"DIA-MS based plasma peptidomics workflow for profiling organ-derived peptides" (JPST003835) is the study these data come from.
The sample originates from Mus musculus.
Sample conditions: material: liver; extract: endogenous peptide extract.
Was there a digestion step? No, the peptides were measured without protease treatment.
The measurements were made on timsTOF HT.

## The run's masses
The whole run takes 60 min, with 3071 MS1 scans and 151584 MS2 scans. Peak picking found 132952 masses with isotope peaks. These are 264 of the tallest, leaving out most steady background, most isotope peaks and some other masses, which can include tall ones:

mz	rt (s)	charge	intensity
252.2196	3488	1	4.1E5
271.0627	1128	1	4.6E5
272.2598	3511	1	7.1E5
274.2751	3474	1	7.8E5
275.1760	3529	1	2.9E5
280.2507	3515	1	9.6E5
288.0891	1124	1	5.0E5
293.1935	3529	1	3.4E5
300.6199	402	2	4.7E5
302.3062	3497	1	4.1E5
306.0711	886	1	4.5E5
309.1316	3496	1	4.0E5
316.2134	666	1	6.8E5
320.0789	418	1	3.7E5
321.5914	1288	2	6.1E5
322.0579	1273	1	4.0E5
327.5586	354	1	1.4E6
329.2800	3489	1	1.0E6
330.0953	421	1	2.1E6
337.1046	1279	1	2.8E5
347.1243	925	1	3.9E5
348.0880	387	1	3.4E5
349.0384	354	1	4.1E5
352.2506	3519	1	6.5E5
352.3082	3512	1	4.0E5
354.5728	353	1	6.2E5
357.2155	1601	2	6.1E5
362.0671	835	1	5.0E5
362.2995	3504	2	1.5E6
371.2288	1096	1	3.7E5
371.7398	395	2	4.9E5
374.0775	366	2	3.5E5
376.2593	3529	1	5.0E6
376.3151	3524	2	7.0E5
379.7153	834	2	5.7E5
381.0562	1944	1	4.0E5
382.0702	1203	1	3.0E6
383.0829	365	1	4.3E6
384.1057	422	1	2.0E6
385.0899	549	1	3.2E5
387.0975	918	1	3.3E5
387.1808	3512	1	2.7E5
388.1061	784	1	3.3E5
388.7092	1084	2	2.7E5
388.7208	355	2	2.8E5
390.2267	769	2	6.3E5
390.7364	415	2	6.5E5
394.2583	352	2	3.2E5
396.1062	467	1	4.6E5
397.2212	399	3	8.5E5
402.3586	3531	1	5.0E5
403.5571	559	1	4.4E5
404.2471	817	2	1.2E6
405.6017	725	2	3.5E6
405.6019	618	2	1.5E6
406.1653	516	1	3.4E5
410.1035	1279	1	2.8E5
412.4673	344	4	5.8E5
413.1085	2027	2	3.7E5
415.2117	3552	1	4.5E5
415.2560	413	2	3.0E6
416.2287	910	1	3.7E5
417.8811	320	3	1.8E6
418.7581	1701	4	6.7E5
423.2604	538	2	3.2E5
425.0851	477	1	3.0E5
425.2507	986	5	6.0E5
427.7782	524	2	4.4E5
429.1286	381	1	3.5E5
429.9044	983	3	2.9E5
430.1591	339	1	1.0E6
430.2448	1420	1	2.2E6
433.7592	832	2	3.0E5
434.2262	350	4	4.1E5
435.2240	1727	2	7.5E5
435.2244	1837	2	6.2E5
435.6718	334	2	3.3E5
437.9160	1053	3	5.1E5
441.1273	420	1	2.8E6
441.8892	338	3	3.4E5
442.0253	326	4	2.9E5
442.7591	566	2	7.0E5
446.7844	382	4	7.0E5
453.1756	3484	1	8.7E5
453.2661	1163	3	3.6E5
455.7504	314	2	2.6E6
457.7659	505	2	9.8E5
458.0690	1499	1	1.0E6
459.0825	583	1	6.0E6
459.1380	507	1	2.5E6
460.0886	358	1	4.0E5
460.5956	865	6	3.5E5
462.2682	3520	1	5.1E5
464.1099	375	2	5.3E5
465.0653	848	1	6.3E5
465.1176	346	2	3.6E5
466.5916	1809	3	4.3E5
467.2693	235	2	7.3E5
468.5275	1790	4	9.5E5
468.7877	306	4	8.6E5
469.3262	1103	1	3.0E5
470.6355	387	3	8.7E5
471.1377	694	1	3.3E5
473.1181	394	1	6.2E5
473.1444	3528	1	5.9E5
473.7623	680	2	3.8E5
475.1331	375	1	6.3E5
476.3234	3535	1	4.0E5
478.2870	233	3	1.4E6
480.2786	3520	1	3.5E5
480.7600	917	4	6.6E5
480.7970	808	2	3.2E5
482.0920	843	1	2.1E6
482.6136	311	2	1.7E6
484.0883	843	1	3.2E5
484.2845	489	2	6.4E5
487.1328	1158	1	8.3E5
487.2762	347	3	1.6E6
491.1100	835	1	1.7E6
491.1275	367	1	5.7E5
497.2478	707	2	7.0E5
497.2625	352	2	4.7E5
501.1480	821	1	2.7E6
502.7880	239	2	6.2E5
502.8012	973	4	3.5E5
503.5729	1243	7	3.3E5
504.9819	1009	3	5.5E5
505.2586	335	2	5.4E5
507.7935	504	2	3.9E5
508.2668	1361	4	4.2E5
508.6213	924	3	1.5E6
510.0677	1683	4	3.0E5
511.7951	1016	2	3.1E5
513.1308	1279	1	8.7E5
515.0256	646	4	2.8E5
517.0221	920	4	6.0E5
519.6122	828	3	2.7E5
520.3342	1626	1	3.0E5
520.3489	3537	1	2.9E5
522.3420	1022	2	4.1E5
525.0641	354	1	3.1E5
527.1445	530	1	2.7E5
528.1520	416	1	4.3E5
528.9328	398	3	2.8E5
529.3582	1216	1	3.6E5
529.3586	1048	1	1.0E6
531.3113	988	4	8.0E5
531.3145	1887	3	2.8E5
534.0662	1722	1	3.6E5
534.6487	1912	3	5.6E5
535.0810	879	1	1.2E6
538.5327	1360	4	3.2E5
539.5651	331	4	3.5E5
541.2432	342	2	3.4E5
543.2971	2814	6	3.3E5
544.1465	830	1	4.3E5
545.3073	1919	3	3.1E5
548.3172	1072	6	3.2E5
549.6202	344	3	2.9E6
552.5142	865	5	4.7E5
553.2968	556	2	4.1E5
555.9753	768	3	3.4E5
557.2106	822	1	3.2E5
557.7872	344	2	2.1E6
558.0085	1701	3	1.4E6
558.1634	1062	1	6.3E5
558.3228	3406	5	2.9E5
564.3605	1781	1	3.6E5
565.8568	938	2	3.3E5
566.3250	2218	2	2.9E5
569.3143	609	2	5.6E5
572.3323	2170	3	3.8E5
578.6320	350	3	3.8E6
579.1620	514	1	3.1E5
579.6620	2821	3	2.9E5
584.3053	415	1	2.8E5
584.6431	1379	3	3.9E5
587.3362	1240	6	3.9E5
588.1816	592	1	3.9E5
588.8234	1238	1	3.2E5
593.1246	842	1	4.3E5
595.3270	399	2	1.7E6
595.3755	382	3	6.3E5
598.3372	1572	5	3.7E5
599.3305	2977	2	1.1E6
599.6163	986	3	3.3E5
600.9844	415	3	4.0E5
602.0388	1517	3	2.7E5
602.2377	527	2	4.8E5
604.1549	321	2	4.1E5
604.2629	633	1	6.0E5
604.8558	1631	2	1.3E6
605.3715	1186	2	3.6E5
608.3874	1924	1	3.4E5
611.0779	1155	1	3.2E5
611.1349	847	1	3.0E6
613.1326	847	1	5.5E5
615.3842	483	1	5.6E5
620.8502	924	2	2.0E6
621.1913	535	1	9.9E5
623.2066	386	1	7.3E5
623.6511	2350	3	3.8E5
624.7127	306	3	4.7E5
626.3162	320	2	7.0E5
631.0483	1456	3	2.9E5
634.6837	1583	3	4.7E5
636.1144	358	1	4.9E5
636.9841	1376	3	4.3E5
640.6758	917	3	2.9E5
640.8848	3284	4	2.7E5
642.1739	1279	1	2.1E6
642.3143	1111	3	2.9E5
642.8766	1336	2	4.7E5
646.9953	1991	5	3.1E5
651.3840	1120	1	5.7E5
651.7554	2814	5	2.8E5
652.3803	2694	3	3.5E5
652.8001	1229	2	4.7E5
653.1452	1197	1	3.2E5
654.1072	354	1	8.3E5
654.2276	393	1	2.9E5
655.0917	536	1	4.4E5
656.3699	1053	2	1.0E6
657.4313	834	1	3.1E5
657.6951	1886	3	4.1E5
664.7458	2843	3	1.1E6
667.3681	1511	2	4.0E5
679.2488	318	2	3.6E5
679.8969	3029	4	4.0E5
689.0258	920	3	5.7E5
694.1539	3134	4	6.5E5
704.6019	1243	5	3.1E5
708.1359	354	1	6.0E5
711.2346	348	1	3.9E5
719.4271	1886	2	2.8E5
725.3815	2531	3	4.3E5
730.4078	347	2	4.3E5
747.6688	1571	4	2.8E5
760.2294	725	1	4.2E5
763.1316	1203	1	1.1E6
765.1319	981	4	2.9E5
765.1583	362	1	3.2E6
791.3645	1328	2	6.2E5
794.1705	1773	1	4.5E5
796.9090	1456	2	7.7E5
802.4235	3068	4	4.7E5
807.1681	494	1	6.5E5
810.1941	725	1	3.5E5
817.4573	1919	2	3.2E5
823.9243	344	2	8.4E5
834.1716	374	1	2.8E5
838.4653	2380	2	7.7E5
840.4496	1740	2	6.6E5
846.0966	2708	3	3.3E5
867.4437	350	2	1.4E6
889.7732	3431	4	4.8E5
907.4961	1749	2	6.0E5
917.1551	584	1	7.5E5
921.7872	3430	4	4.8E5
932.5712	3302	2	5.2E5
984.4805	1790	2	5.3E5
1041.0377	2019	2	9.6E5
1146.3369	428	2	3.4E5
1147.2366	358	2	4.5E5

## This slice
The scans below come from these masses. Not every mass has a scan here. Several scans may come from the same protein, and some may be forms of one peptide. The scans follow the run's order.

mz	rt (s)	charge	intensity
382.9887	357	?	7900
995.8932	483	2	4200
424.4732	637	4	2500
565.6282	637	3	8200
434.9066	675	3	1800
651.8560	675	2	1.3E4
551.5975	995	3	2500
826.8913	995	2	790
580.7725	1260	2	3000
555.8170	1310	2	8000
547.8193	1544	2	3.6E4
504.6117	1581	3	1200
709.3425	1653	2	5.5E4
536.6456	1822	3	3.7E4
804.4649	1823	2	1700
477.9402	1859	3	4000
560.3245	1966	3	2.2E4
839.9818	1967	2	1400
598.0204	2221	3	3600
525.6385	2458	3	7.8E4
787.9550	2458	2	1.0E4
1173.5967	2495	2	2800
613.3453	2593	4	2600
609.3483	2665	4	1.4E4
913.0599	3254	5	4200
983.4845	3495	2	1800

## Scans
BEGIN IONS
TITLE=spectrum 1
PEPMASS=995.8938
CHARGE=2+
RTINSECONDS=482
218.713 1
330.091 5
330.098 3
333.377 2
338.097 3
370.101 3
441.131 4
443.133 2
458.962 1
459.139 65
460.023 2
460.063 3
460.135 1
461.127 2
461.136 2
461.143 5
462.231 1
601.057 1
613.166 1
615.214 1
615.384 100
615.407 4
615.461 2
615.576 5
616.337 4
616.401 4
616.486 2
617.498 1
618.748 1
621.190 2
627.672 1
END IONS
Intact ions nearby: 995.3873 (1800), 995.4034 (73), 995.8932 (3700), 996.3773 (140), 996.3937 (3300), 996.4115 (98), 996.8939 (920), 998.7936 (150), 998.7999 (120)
Explained peaks: -
Peptide call: no peptide assigned

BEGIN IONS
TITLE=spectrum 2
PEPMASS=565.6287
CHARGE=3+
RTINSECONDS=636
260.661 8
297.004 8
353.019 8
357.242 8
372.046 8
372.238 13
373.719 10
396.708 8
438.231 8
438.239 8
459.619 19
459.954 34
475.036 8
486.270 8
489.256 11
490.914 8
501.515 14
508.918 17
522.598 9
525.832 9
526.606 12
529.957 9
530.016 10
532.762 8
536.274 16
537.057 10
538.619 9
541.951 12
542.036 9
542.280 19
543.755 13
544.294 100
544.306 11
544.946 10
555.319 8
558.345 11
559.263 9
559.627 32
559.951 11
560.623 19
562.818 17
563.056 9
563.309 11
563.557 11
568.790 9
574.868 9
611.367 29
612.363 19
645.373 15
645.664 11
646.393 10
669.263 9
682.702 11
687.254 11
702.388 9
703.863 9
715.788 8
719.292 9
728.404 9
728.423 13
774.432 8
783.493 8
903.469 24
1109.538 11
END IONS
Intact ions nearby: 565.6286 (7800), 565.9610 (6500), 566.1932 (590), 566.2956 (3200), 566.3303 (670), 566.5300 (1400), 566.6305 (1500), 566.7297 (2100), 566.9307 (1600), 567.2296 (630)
Explained peaks: 396.708 -> y7++, 544.294 -> p-CH4SO+++, 558.345 -> y5, 559.627 -> p-H2O+++, 559.951 -> p-NH3+++, 611.367 -> b6, 645.373 -> y6, 703.863 -> y12-H2O++, 774.432 -> b7, 903.469 -> b8
Peptide call: GGRLINYEM(+15.99)SKRPSA 90%

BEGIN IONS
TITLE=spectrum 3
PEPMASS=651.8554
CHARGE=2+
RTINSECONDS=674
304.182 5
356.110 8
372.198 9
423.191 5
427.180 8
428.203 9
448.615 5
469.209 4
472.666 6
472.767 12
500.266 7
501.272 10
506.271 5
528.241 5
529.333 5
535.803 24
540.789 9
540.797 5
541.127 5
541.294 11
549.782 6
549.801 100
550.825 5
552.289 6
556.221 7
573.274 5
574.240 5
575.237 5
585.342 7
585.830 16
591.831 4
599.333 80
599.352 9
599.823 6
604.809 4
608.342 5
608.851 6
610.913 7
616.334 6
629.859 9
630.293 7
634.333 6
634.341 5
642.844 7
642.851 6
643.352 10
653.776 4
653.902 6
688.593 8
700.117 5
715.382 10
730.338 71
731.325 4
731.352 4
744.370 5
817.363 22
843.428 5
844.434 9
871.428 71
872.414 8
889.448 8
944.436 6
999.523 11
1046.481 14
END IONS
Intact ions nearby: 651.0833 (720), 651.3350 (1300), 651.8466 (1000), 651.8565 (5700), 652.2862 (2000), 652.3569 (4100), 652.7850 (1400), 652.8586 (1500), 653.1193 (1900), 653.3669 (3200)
Explained peaks: 304.182 -> y3, 500.266 -> b9++, 540.797 -> b10-H2O++, 541.294 -> b10-NH3++, 549.801 -> b10++, 573.274 -> b5, 599.333 -> b11++, 616.334 -> y11++, 630.293 -> b6, 642.851 -> p-H2O++, 643.352 -> p-NH3++, 843.428 -> a8, 871.428 -> b8, 999.523 -> b9
Peptide call: ARSEEGLQKVVS 99%

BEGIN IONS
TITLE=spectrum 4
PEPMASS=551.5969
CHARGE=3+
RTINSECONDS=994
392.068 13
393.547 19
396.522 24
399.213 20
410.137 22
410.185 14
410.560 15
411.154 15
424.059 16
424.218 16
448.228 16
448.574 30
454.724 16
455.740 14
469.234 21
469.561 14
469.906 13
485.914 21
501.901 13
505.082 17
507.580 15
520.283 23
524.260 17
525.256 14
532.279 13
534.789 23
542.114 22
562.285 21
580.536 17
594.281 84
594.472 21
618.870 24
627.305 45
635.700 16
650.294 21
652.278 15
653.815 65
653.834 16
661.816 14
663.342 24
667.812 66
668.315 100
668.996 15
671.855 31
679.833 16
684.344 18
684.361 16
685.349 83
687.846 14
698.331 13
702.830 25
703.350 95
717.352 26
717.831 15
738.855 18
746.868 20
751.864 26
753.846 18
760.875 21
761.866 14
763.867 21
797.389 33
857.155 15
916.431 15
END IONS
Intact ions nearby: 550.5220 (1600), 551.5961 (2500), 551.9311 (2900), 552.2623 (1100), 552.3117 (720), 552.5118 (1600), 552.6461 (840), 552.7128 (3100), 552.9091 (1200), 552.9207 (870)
Explained peaks: 520.283 -> b4, 594.281 -> b9++, 667.812 -> b10++, 668.315 -> b10++ iso1, 717.352 -> b11++, 717.831 -> y11-H2O++, 751.864 -> b12-H2O++, 760.875 -> b12++, 797.389 -> b6
Peptide call: SLRYYNKDM(+15.99)FVSN 95%

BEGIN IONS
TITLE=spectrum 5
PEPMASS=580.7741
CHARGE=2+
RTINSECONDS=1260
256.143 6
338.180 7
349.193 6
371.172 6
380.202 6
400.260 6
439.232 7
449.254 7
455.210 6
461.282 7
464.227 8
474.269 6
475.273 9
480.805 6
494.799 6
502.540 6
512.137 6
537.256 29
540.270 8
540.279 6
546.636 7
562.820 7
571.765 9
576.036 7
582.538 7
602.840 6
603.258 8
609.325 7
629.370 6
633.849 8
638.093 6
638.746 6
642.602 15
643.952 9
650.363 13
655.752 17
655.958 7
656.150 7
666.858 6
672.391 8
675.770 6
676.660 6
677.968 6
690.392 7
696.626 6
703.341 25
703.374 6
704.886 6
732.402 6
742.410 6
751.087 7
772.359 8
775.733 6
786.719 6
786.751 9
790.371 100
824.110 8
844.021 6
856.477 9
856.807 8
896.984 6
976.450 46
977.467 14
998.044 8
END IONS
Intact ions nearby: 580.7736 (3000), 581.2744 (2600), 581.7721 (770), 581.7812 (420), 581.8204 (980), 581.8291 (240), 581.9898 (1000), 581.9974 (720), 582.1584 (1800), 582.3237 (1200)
Explained peaks: 338.180 -> y2, 371.172 -> b3, 439.232 -> y3, 537.256 -> y8++, 540.279 -> y4, 571.765 -> p-H2O++, 603.258 -> b5-H2O, 703.341 -> y5, 772.359 -> y6-H2O, 790.371 -> y6, 976.450 -> y7
Peptide call: SPWSYTTYR 99%

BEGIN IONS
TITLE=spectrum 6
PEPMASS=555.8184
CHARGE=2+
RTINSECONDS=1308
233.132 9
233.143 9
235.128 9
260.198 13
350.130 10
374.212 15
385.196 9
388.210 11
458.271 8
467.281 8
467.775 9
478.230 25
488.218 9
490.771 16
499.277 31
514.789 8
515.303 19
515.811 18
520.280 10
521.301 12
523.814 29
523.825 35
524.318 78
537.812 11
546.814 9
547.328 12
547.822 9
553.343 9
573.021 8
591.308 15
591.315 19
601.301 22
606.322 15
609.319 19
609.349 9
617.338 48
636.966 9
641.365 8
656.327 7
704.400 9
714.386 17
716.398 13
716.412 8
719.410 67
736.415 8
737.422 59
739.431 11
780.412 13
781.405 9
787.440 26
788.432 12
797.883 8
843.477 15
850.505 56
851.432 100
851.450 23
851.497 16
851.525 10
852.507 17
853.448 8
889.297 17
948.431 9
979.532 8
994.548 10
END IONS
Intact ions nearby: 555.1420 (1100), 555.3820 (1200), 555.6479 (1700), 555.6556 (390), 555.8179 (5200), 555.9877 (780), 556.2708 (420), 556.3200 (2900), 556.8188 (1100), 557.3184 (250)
Explained peaks: 233.132 -> a2, 260.198 -> y2, 374.212 -> b3, 478.230 -> internal KDYA, 520.280 -> internal LKDY, 523.814 -> p-CH4SO++, 546.814 -> p-H2O++, 591.315 -> y5-H2O, 609.319 -> y5, 617.338 -> b5, 716.398 -> b6-CH4SO, 719.410 -> y6-H2O, 737.422 -> y6, 787.440 -> b7-CH4SO, 850.505 -> y7, 851.432 -> b7, 979.532 -> b8
Peptide call: M(+15.99)ILKDYAKL 99%

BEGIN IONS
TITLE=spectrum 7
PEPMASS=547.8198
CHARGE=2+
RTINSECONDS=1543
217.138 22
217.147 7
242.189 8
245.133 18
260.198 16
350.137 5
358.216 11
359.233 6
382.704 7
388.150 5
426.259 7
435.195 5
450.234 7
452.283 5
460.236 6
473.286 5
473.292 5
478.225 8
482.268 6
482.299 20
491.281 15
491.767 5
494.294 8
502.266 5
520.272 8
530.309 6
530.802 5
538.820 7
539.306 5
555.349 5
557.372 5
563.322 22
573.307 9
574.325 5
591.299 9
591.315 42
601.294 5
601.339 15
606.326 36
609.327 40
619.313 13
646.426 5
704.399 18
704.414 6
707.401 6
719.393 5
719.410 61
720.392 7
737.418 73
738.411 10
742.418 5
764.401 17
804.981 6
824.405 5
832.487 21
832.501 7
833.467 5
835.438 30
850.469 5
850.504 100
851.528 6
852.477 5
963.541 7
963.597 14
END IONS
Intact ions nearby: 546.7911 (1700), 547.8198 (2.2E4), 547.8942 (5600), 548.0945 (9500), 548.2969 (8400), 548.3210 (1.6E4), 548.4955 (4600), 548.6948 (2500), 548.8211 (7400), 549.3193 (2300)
Compared with scan 6, this peptide measures about 16.00 Da lighter. Recurring here: that scan's y2, y5, y6 and y7. Moved by the same mass: that scan's b3 to 358.216, b5 to 601.339, b7 to 835.438, b8 to 963.541.
Explained peaks: 217.138 -> a2, 242.189 -> y2-H2O, 245.133 -> b2, 260.198 -> y2, 350.137 -> internal DYA, 358.216 -> b3, 382.704 -> b6++, 473.292 -> y8-H2O++, 482.268 -> b8++, 482.299 -> y8++, 494.294 -> y4, 538.820 -> p-H2O++, 539.306 -> p-NH3++, 591.315 -> y5-H2O, 601.339 -> b5, 609.327 -> y5, 719.410 -> y6-H2O, 720.392 -> y6-NH3, 737.418 -> y6, 764.401 -> b6, 832.487 -> y7-H2O, 833.467 -> y7-NH3, 835.438 -> b7, 850.504 -> y7, 963.541 -> b8, 963.597 -> y8
Peptide call: MILKDYAKL 99%

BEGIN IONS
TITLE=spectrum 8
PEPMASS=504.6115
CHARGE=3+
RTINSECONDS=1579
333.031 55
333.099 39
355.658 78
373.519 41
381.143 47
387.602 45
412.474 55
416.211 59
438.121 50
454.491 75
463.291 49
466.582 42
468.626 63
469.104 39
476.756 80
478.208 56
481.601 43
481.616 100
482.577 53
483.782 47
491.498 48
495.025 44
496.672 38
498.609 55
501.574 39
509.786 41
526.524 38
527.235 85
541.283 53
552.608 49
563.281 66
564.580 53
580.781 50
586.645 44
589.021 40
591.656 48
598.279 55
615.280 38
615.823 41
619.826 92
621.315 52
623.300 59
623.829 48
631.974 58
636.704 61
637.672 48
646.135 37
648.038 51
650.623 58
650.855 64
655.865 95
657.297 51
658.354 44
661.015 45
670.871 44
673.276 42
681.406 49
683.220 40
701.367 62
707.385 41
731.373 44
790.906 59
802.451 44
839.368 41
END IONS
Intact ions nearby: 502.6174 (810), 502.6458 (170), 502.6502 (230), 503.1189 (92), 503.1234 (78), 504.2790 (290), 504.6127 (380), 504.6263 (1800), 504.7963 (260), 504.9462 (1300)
Explained peaks: 416.211 -> b6++, 483.782 -> y7++, 498.609 -> p-H2O+++, 563.281 -> b8++, 619.826 -> b9++, 681.406 -> y5
Peptide call: NRFQERFFLVR 20%; or PTLRTAIAAAQSGTPG 10%

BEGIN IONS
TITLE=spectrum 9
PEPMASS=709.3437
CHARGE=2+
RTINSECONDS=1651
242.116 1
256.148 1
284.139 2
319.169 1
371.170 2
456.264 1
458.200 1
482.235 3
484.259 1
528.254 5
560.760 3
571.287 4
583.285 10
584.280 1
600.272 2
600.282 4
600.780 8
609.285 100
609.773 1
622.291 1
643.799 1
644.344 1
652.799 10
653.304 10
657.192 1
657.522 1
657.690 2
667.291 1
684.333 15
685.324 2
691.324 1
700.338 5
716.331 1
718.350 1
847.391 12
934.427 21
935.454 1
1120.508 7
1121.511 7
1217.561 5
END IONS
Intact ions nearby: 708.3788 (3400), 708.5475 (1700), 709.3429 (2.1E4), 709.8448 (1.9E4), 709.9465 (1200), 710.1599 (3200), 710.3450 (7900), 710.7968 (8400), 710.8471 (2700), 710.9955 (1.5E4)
Explained peaks: 284.139 -> internal PW, 319.169 -> y3, 371.170 -> internal SPW, 456.264 -> a4, 482.235 -> y4, 484.259 -> b4, 560.760 -> y9++, 571.287 -> b5, 583.285 -> y5, 600.282 -> y10-H2O++, 609.285 -> y10++, 643.799 -> y11-H2O++, 652.799 -> y11++, 653.304 -> y11++ iso1, 684.333 -> y6, 700.338 -> p-H2O++, 716.331 -> b6-H2O, 847.391 -> y7, 934.427 -> y8, 1120.508 -> y9, 1121.511 -> y9 iso1, 1217.561 -> y10
Peptide call: LSPWSYTTYRGS 99%

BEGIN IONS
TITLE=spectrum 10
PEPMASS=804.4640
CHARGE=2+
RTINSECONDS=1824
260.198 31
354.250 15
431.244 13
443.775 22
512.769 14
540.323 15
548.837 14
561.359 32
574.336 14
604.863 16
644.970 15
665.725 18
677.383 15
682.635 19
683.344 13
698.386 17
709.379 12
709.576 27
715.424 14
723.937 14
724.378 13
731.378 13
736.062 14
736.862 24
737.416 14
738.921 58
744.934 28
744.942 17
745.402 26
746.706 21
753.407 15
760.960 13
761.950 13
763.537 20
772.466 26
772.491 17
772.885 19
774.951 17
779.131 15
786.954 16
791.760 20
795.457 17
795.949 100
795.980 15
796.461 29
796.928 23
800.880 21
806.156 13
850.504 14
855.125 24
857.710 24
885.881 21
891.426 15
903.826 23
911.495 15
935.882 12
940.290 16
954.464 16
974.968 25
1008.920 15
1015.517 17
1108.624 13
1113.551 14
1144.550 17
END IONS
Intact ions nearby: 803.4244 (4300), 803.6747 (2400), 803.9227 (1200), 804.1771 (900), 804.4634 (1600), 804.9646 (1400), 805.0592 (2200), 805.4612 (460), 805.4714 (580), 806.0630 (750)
Compared with scan 6, this peptide measures about 497.29 Da heavier. The peaks in common include that scan's y2, y6 and y7.
Explained peaks: 260.198 -> y2, 737.416 -> y6, 738.921 -> b12++, 772.466 -> p-CH4SO++, 795.457 -> p-H2O++, 795.949 -> p-NH3++, 850.504 -> y7
Peptide call: QKLQM(+15.99)ILKDYAKL 90%

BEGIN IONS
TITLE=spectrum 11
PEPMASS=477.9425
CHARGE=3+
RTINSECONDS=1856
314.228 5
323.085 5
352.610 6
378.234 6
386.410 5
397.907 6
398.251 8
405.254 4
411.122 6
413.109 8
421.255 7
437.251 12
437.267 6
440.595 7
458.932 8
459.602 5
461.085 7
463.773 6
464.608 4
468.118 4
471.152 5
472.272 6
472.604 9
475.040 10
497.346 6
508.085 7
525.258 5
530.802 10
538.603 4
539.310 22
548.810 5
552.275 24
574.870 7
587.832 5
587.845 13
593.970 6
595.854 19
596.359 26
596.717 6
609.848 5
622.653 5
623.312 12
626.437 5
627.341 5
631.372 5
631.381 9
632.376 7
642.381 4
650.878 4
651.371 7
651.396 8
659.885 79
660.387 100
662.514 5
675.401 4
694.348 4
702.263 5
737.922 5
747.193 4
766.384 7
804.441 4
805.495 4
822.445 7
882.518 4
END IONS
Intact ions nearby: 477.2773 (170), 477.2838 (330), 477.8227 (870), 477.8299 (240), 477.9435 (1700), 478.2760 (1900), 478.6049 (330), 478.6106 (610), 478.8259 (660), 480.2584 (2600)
Explained peaks: 405.254 -> b8++, 437.251 -> y3, 472.272 -> p-NH3+++, 472.604 -> p-NH3+++ iso1, 530.802 -> y9-NH3++, 539.310 -> y9++, 552.275 -> y4, 595.854 -> y10++, 596.359 -> y10++ iso1, 623.312 -> y5, 631.372 -> y11++, 650.878 -> y12-H2O++, 651.371 -> y12-NH3++, 659.885 -> y12++, 660.387 -> y12++ iso1, 694.348 -> y6, 804.441 -> y7-H2O, 822.445 -> y7
Peptide call: (+42.01)-AGALVRKAADYVR 99%

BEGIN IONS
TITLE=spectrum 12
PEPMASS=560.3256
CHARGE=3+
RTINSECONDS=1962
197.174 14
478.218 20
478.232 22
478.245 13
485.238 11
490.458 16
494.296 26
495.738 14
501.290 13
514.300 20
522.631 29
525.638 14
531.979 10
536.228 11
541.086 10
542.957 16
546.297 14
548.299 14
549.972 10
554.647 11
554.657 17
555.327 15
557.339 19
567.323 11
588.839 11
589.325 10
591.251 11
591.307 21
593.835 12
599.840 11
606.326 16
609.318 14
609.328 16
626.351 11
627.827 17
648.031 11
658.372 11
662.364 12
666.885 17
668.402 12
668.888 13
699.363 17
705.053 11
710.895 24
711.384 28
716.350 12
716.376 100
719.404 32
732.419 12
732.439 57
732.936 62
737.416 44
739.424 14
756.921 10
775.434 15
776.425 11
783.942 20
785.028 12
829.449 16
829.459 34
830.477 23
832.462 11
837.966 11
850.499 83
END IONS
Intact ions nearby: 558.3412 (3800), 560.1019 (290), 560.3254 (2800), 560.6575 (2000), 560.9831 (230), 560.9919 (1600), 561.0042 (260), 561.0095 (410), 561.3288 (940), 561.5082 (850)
Compared with scan 7, the neutral mass is about 584.33 Da heavier. Recurring here: scan 7's y4, y5, y6 and y7. Moved by the same mass: that scan's b2 to 829.459 (b7 here).
Explained peaks: 478.232 -> internal KDYA, 494.296 -> y4, 554.647 -> p-NH3+++, 567.323 -> b5-H2O, 591.307 -> y5-H2O, 609.328 -> y5, 668.402 -> y11++, 716.376 -> b6, 719.404 -> y6-H2O, 732.439 -> y12++, 732.936 -> y12++ iso1, 737.416 -> y6, 829.459 -> b7, 850.499 -> y7
Peptide call: SQKLQMILKDYAKL 99%

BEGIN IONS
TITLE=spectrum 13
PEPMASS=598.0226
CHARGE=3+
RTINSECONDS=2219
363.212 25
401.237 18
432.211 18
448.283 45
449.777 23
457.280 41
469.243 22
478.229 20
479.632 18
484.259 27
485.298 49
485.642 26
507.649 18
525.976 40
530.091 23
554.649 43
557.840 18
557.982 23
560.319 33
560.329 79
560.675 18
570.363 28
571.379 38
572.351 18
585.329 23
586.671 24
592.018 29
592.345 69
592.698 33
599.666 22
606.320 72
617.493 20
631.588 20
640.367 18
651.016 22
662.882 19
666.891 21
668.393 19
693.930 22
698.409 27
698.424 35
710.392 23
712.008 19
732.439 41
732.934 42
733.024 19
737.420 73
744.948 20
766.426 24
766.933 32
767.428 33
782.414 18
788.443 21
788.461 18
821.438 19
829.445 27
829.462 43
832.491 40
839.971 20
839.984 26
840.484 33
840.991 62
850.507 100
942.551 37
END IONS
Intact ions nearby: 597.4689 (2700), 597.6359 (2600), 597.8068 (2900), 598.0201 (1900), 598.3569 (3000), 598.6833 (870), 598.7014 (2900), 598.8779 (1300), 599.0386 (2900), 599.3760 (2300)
Compared with scan 12, the neutral mass is about 113.09 Da heavier. Shared peaks include scan 12's y6, y7, y11++ and y12++. Shifted by that mass: that scan's b6 to 829.462 (b7 here), b7 to 942.551 (b8 here).
Explained peaks: 457.280 -> b4, 478.229 -> internal KDYA, 560.329 -> y14+++, 570.363 -> b5, 592.018 -> p-H2O+++, 592.345 -> p-NH3+++, 668.393 -> y11++, 698.424 -> b6, 732.439 -> y12++, 732.934 -> y12++ iso1, 737.420 -> y6, 766.933 -> b13++, 767.428 -> b13++ iso1, 829.462 -> b7, 832.491 -> y7-H2O, 839.984 -> y14++, 840.484 -> y14++ iso1, 840.991 -> y14++ iso2, 850.507 -> y7, 942.551 -> b8
Peptide call: LSQKLQMILKDYAKL 99%

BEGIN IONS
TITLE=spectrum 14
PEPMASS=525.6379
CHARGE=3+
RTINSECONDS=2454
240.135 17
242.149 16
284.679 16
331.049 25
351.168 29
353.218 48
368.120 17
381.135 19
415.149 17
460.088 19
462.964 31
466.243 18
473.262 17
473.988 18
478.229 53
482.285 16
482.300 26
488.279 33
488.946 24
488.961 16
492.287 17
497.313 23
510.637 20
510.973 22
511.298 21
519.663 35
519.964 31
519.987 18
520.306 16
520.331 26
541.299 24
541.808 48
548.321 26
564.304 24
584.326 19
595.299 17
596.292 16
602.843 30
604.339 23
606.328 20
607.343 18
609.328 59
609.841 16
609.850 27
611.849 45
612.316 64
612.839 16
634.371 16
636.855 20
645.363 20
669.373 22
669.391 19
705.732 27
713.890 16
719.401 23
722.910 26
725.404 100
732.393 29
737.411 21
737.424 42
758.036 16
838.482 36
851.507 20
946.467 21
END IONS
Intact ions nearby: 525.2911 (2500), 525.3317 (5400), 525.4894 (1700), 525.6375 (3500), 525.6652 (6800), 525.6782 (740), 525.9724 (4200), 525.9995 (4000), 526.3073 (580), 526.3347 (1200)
Against scan 12, the neutral mass is about 104.06 Da lighter. The peaks in common include scan 12's y5 and y6. Shifted by that mass: scan 12's b6 to 612.316 (b5 here), b7 to 725.404 (b6 here).
Explained peaks: 240.135 -> b2, 353.218 -> b3, 478.229 -> internal KDYA, 482.300 -> y8++, 519.964 -> p-NH3+++, 541.299 -> b9++, 584.326 -> a5, 595.299 -> b5-NH3, 602.843 -> y10-H2O++, 609.328 -> y5, 611.849 -> y10++, 612.316 -> b5, 713.890 -> b12-NH3++, 719.401 -> y6-H2O, 725.404 -> b6, 737.424 -> y6, 838.482 -> b7
Peptide call: (-17.03)-QKLQMILKDYAKL 99%

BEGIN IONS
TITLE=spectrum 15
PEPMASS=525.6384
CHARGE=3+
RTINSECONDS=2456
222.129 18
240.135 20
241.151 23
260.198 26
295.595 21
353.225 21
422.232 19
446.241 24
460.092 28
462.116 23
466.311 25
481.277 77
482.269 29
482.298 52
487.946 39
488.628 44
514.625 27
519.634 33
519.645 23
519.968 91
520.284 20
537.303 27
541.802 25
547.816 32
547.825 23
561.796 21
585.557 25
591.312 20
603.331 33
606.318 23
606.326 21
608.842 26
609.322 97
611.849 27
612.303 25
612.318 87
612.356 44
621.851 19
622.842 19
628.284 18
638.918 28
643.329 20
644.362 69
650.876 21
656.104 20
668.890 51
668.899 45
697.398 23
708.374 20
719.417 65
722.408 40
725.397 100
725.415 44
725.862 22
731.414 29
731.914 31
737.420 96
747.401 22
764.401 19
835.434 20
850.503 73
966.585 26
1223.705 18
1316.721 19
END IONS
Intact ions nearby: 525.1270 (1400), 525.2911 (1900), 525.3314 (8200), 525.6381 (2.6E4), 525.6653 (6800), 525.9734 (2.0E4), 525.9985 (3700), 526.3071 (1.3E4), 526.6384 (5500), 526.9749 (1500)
The same precursor as scan 14 and at about the same time. Shared peaks include that scan's b2, b3, b5, b6, y5, y6, y8++ and y10++.
Explained peaks: 240.135 -> b2, 260.198 -> y2, 353.225 -> b3, 481.277 -> b4, 482.298 -> y8++, 488.628 -> y12+++, 519.634 -> p-H2O+++, 519.968 -> p-NH3+++, 547.816 -> y9++, 591.312 -> y5-H2O, 603.331 -> y10-NH3++, 609.322 -> y5, 611.849 -> y10++, 612.318 -> b5, 622.842 -> b10++, 708.374 -> b6-NH3, 719.417 -> y6-H2O, 722.408 -> b12++, 725.397 -> b6, 737.420 -> y6, 850.503 -> y7, 966.585 -> b8
Peptide call: (-17.03)-QKLQMILKDYAKL 99%

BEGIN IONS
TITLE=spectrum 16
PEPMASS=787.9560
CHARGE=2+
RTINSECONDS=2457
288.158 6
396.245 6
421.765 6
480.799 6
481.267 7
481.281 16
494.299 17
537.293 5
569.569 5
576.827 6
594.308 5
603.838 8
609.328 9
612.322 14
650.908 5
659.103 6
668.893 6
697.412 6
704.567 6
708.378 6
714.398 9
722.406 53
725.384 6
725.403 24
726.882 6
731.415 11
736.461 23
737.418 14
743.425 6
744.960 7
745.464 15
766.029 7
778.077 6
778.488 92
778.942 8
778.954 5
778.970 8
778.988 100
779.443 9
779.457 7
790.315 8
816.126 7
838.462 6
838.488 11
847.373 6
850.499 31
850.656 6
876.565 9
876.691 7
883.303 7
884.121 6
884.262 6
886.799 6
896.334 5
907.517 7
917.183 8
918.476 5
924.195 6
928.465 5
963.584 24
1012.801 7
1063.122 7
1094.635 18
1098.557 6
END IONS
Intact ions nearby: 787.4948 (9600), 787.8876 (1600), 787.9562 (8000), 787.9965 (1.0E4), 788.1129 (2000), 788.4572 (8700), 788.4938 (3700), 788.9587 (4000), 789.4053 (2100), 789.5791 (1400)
The same neutral mass as scan 15, in a different charge state and at about the same time. Recurring here: that scan's b4, b5, b6, b12++, y5, y6 and y7.
Explained peaks: 481.281 -> b4, 494.299 -> y4, 594.308 -> b5-H2O, 609.328 -> y5, 612.322 -> b5, 697.412 -> a6, 708.378 -> b6-NH3, 722.406 -> b12++, 725.403 -> b6, 737.418 -> y6, 778.942 -> p-H2O++, 779.443 -> p-NH3++, 838.488 -> b7, 850.499 -> y7, 963.584 -> y8, 1094.635 -> y9
Peptide call: (-17.03)-QKLQMILKDYAKL 99%

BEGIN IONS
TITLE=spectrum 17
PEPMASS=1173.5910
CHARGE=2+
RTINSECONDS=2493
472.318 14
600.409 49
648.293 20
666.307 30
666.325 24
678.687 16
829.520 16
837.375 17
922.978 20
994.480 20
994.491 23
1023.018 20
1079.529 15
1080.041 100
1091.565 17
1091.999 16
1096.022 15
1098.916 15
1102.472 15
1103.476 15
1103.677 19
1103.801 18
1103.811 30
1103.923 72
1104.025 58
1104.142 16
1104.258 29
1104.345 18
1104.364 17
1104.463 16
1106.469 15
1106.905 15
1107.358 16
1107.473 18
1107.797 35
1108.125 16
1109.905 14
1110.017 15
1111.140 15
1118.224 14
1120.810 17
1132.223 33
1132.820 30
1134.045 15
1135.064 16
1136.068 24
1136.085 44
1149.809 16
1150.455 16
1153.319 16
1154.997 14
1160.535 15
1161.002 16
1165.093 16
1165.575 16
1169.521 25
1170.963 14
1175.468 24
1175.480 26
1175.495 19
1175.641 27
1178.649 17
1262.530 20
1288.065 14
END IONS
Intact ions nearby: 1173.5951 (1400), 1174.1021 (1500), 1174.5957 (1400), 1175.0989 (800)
Explained peaks: 472.318 -> y5, 600.409 -> y6, 648.293 -> b7-H2O, 666.307 -> b7, 829.520 -> y9, 837.375 -> b9, 994.480 -> b20++, 1079.529 -> b22++, 1136.068 -> b23++, 1165.093 -> p-NH3++, 1169.521 -> b12
Peptide call: SSASGIYGNFGQANYSAAKLGILG 90%

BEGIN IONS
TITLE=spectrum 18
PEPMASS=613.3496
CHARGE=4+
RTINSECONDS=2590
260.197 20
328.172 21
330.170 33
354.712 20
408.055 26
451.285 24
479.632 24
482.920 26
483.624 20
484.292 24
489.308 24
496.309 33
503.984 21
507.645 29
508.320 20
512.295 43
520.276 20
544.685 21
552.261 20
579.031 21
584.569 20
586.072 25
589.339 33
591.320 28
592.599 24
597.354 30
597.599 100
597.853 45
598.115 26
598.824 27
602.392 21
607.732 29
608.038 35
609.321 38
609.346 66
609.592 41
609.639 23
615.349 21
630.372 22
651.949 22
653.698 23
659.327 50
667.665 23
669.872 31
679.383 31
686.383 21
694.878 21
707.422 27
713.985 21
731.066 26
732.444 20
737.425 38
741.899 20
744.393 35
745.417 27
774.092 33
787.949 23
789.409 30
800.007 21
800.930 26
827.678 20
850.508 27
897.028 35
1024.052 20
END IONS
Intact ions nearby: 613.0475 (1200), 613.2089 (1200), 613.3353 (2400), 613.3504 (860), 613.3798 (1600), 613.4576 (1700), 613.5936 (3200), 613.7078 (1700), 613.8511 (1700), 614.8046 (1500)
Relative to scan 10, the neutral mass is about 842.46 Da heavier. The peaks in common include scan 10's y2, y6 and y7.
Explained peaks: 260.197 -> y2, 328.172 -> internal RGN, 330.170 -> b6++, 512.295 -> b5, 520.276 -> internal LKDY, 591.320 -> y5-H2O, 609.321 -> y5, 659.327 -> b6, 669.872 -> b12-H2O++, 731.066 -> b19+++, 732.444 -> y12++, 737.425 -> y6, 744.393 -> b13++, 787.949 -> y13-NH3++, 800.930 -> b14++, 850.508 -> y7
Peptide call: ARGNIM(+15.99)LSQKLQMILKDYAKL 90%

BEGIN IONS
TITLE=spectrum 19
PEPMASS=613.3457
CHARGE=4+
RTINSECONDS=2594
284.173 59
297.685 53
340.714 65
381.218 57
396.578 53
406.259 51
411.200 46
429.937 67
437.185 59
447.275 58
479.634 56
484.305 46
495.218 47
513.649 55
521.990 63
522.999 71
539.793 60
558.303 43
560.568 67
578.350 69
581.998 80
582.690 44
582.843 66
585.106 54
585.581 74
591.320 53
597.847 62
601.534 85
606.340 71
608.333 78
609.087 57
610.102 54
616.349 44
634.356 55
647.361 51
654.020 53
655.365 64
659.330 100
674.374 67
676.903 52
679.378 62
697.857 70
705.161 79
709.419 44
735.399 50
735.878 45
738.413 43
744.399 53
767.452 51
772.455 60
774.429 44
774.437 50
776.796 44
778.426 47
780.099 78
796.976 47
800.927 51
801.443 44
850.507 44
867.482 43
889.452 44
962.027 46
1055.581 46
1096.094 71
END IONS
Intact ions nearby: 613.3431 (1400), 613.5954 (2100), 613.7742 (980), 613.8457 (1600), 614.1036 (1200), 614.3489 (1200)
The same precursor as scan 18 and at about the same time. Shared peaks include scan 18's b6, b13++ and y7.
Explained peaks: 284.173 -> y7+++, 558.303 -> b10++, 591.320 -> y5-H2O, 606.340 -> b11-NH3++, 609.087 -> p-NH3++++, 659.330 -> b6, 735.399 -> b13-H2O++, 735.878 -> b13-NH3++, 744.399 -> b13++, 850.507 -> y7, 1096.094 -> b19++
Peptide call: ARGNIM(+15.99)LSQKLQMILKDYAKL 90%

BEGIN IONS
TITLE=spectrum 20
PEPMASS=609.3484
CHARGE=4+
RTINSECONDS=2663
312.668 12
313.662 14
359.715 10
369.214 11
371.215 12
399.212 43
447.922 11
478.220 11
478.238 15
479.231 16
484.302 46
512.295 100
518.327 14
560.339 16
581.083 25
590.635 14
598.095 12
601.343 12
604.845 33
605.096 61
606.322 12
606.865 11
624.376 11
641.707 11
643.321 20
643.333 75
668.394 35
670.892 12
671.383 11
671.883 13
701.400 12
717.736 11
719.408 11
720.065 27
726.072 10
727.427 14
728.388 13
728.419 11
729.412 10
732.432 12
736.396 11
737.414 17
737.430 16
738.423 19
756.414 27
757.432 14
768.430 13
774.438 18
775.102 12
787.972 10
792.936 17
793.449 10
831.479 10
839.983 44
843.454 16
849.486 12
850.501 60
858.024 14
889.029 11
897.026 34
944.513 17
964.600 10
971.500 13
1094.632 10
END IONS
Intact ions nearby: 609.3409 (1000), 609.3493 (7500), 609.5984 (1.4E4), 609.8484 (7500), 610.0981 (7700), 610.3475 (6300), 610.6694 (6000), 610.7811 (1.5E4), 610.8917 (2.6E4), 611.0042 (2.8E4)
Relative to scan 19, this peptide measures about 15.99 Da lighter. Shared peaks include scan 19's y7. Shifted by that mass, divided by the ion's charge: that scan's b6 to 643.333, b13++ to 736.396.
Explained peaks: 313.662 -> b6-NH3++, 369.214 -> y6++, 371.215 -> a4, 399.212 -> b4, 484.302 -> a5, 512.295 -> b5, 604.845 -> p-H2O++++, 605.096 -> p-NH3++++, 641.707 -> y16+++, 643.333 -> b6, 668.394 -> y11++, 719.408 -> y6-H2O, 728.419 -> a7, 732.432 -> y12++, 736.396 -> b13++, 737.414 -> y6, 738.423 -> b7-H2O, 756.414 -> b7, 768.430 -> b20+++, 792.936 -> b14++, 831.479 -> y14-NH3++, 839.983 -> y14++, 843.454 -> b8, 849.486 -> b15++, 850.501 -> y7, 971.500 -> b9, 1094.632 -> y9
Peptide call: ARGNIMLSQKLQMILKDYAKL 99%

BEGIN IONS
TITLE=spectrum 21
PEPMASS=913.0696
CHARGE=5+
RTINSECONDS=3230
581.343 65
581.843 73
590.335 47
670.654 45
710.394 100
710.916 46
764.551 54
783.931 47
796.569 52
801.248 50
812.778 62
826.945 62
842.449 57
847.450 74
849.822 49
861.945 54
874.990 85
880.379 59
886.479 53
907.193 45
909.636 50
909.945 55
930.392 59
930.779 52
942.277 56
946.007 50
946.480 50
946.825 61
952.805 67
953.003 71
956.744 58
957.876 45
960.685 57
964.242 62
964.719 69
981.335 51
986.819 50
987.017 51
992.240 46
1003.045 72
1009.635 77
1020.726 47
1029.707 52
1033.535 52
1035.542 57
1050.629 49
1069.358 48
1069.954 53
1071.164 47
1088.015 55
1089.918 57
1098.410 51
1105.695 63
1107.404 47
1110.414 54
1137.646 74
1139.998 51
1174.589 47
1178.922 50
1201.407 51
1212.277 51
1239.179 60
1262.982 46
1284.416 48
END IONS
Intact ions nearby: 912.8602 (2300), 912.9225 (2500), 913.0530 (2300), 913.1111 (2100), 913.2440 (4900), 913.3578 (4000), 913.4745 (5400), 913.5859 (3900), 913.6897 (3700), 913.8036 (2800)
Explained peaks: -
Peptide call: unknown

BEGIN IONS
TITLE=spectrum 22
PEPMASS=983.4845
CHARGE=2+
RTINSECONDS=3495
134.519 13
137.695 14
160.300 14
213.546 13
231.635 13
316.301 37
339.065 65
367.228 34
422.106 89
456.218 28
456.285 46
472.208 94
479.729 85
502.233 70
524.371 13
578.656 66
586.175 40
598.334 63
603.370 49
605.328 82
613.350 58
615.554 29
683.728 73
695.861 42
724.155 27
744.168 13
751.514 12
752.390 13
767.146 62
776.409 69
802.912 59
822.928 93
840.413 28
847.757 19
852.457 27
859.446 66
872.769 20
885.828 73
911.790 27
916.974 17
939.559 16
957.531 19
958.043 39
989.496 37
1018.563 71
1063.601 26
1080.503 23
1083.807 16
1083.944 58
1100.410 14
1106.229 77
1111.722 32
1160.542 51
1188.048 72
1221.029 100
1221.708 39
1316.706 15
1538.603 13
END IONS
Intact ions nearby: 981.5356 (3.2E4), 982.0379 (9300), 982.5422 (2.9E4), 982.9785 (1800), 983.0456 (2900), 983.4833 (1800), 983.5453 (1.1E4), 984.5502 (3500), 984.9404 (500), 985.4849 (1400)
Explained peaks: -
Peptide call: unknown

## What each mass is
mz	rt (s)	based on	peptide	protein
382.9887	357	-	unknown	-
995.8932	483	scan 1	unknown	-
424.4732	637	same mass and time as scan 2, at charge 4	GGRLINYEM(+15.99)SKRPSA	Mpc1
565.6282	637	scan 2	GGRLINYEM(+15.99)SKRPSA	Mpc1
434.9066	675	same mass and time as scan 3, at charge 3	ARSEEGLQKVVS	Hsd11b1
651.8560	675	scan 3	ARSEEGLQKVVS	Hsd11b1
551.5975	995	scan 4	SLRYYNKDM(+15.99)FVSN	Hsd11b1
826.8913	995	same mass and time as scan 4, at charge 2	SLRYYNKDM(+15.99)FVSN	Hsd11b1
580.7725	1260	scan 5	SPWSYTTYR	Urah
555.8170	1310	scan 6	M(+15.99)ILKDYAKL	Hsd17b4
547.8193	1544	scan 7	MILKDYAKL	Hsd17b4
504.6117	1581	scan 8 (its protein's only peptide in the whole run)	NRFQERFFLVR (only a guess)	Arap3, if the peptide is right (rests on one peptide)
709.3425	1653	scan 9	LSPWSYTTYRGS	Urah
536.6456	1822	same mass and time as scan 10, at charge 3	QKLQM(+15.99)ILKDYAKL	Hsd17b4
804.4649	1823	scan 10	QKLQM(+15.99)ILKDYAKL	Hsd17b4
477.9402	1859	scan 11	(+42.01)-AGALVRKAADYVR	Mpc1
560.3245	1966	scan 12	SQKLQMILKDYAKL	Hsd17b4
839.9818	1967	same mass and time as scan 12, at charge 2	SQKLQMILKDYAKL	Hsd17b4
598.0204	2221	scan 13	LSQKLQMILKDYAKL	Hsd17b4
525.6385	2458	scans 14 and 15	(-17.03)-QKLQMILKDYAKL	Hsd17b4
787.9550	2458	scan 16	(-17.03)-QKLQMILKDYAKL	Hsd17b4
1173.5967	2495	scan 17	SSASGIYGNFGQANYSAAKLGILG	Hsd17b4
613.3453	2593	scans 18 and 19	ARGNIM(+15.99)LSQKLQMILKDYAKL	Hsd17b4
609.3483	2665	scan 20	ARGNIMLSQKLQMILKDYAKL	Hsd17b4
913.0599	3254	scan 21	unknown	-
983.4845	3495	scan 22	unknown	-

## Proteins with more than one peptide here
- Scans 2 and 11: 2 peptides of Mitochondrial pyruvate carrier 1 (Mpc1, P63030). These scans cover residues 2-14 and 95-109 of its 109 residues.
- Scans 3 and 4: 2 peptides of 11-beta-hydroxysteroid dehydrogenase 1 (Hsd11b1, P50172). These scans cover residues 65-76 and 280-292 of its 292 residues.
- Scans 5 and 9: 2 peptides of 5-hydroxyisourate hydrolase (Urah, Q9CRB3). These scans cover residues 107-118 of its 118 residues.
- Scans 6, 7, 10, 12, 13, 14, 15, 16, 17, 18, 19 and 20: 6 peptides of Peroxisomal multifunctional enzyme type 2 (Hsd17b4, P51660). These scans cover residues 150-173 and 715-735 of its 735 residues.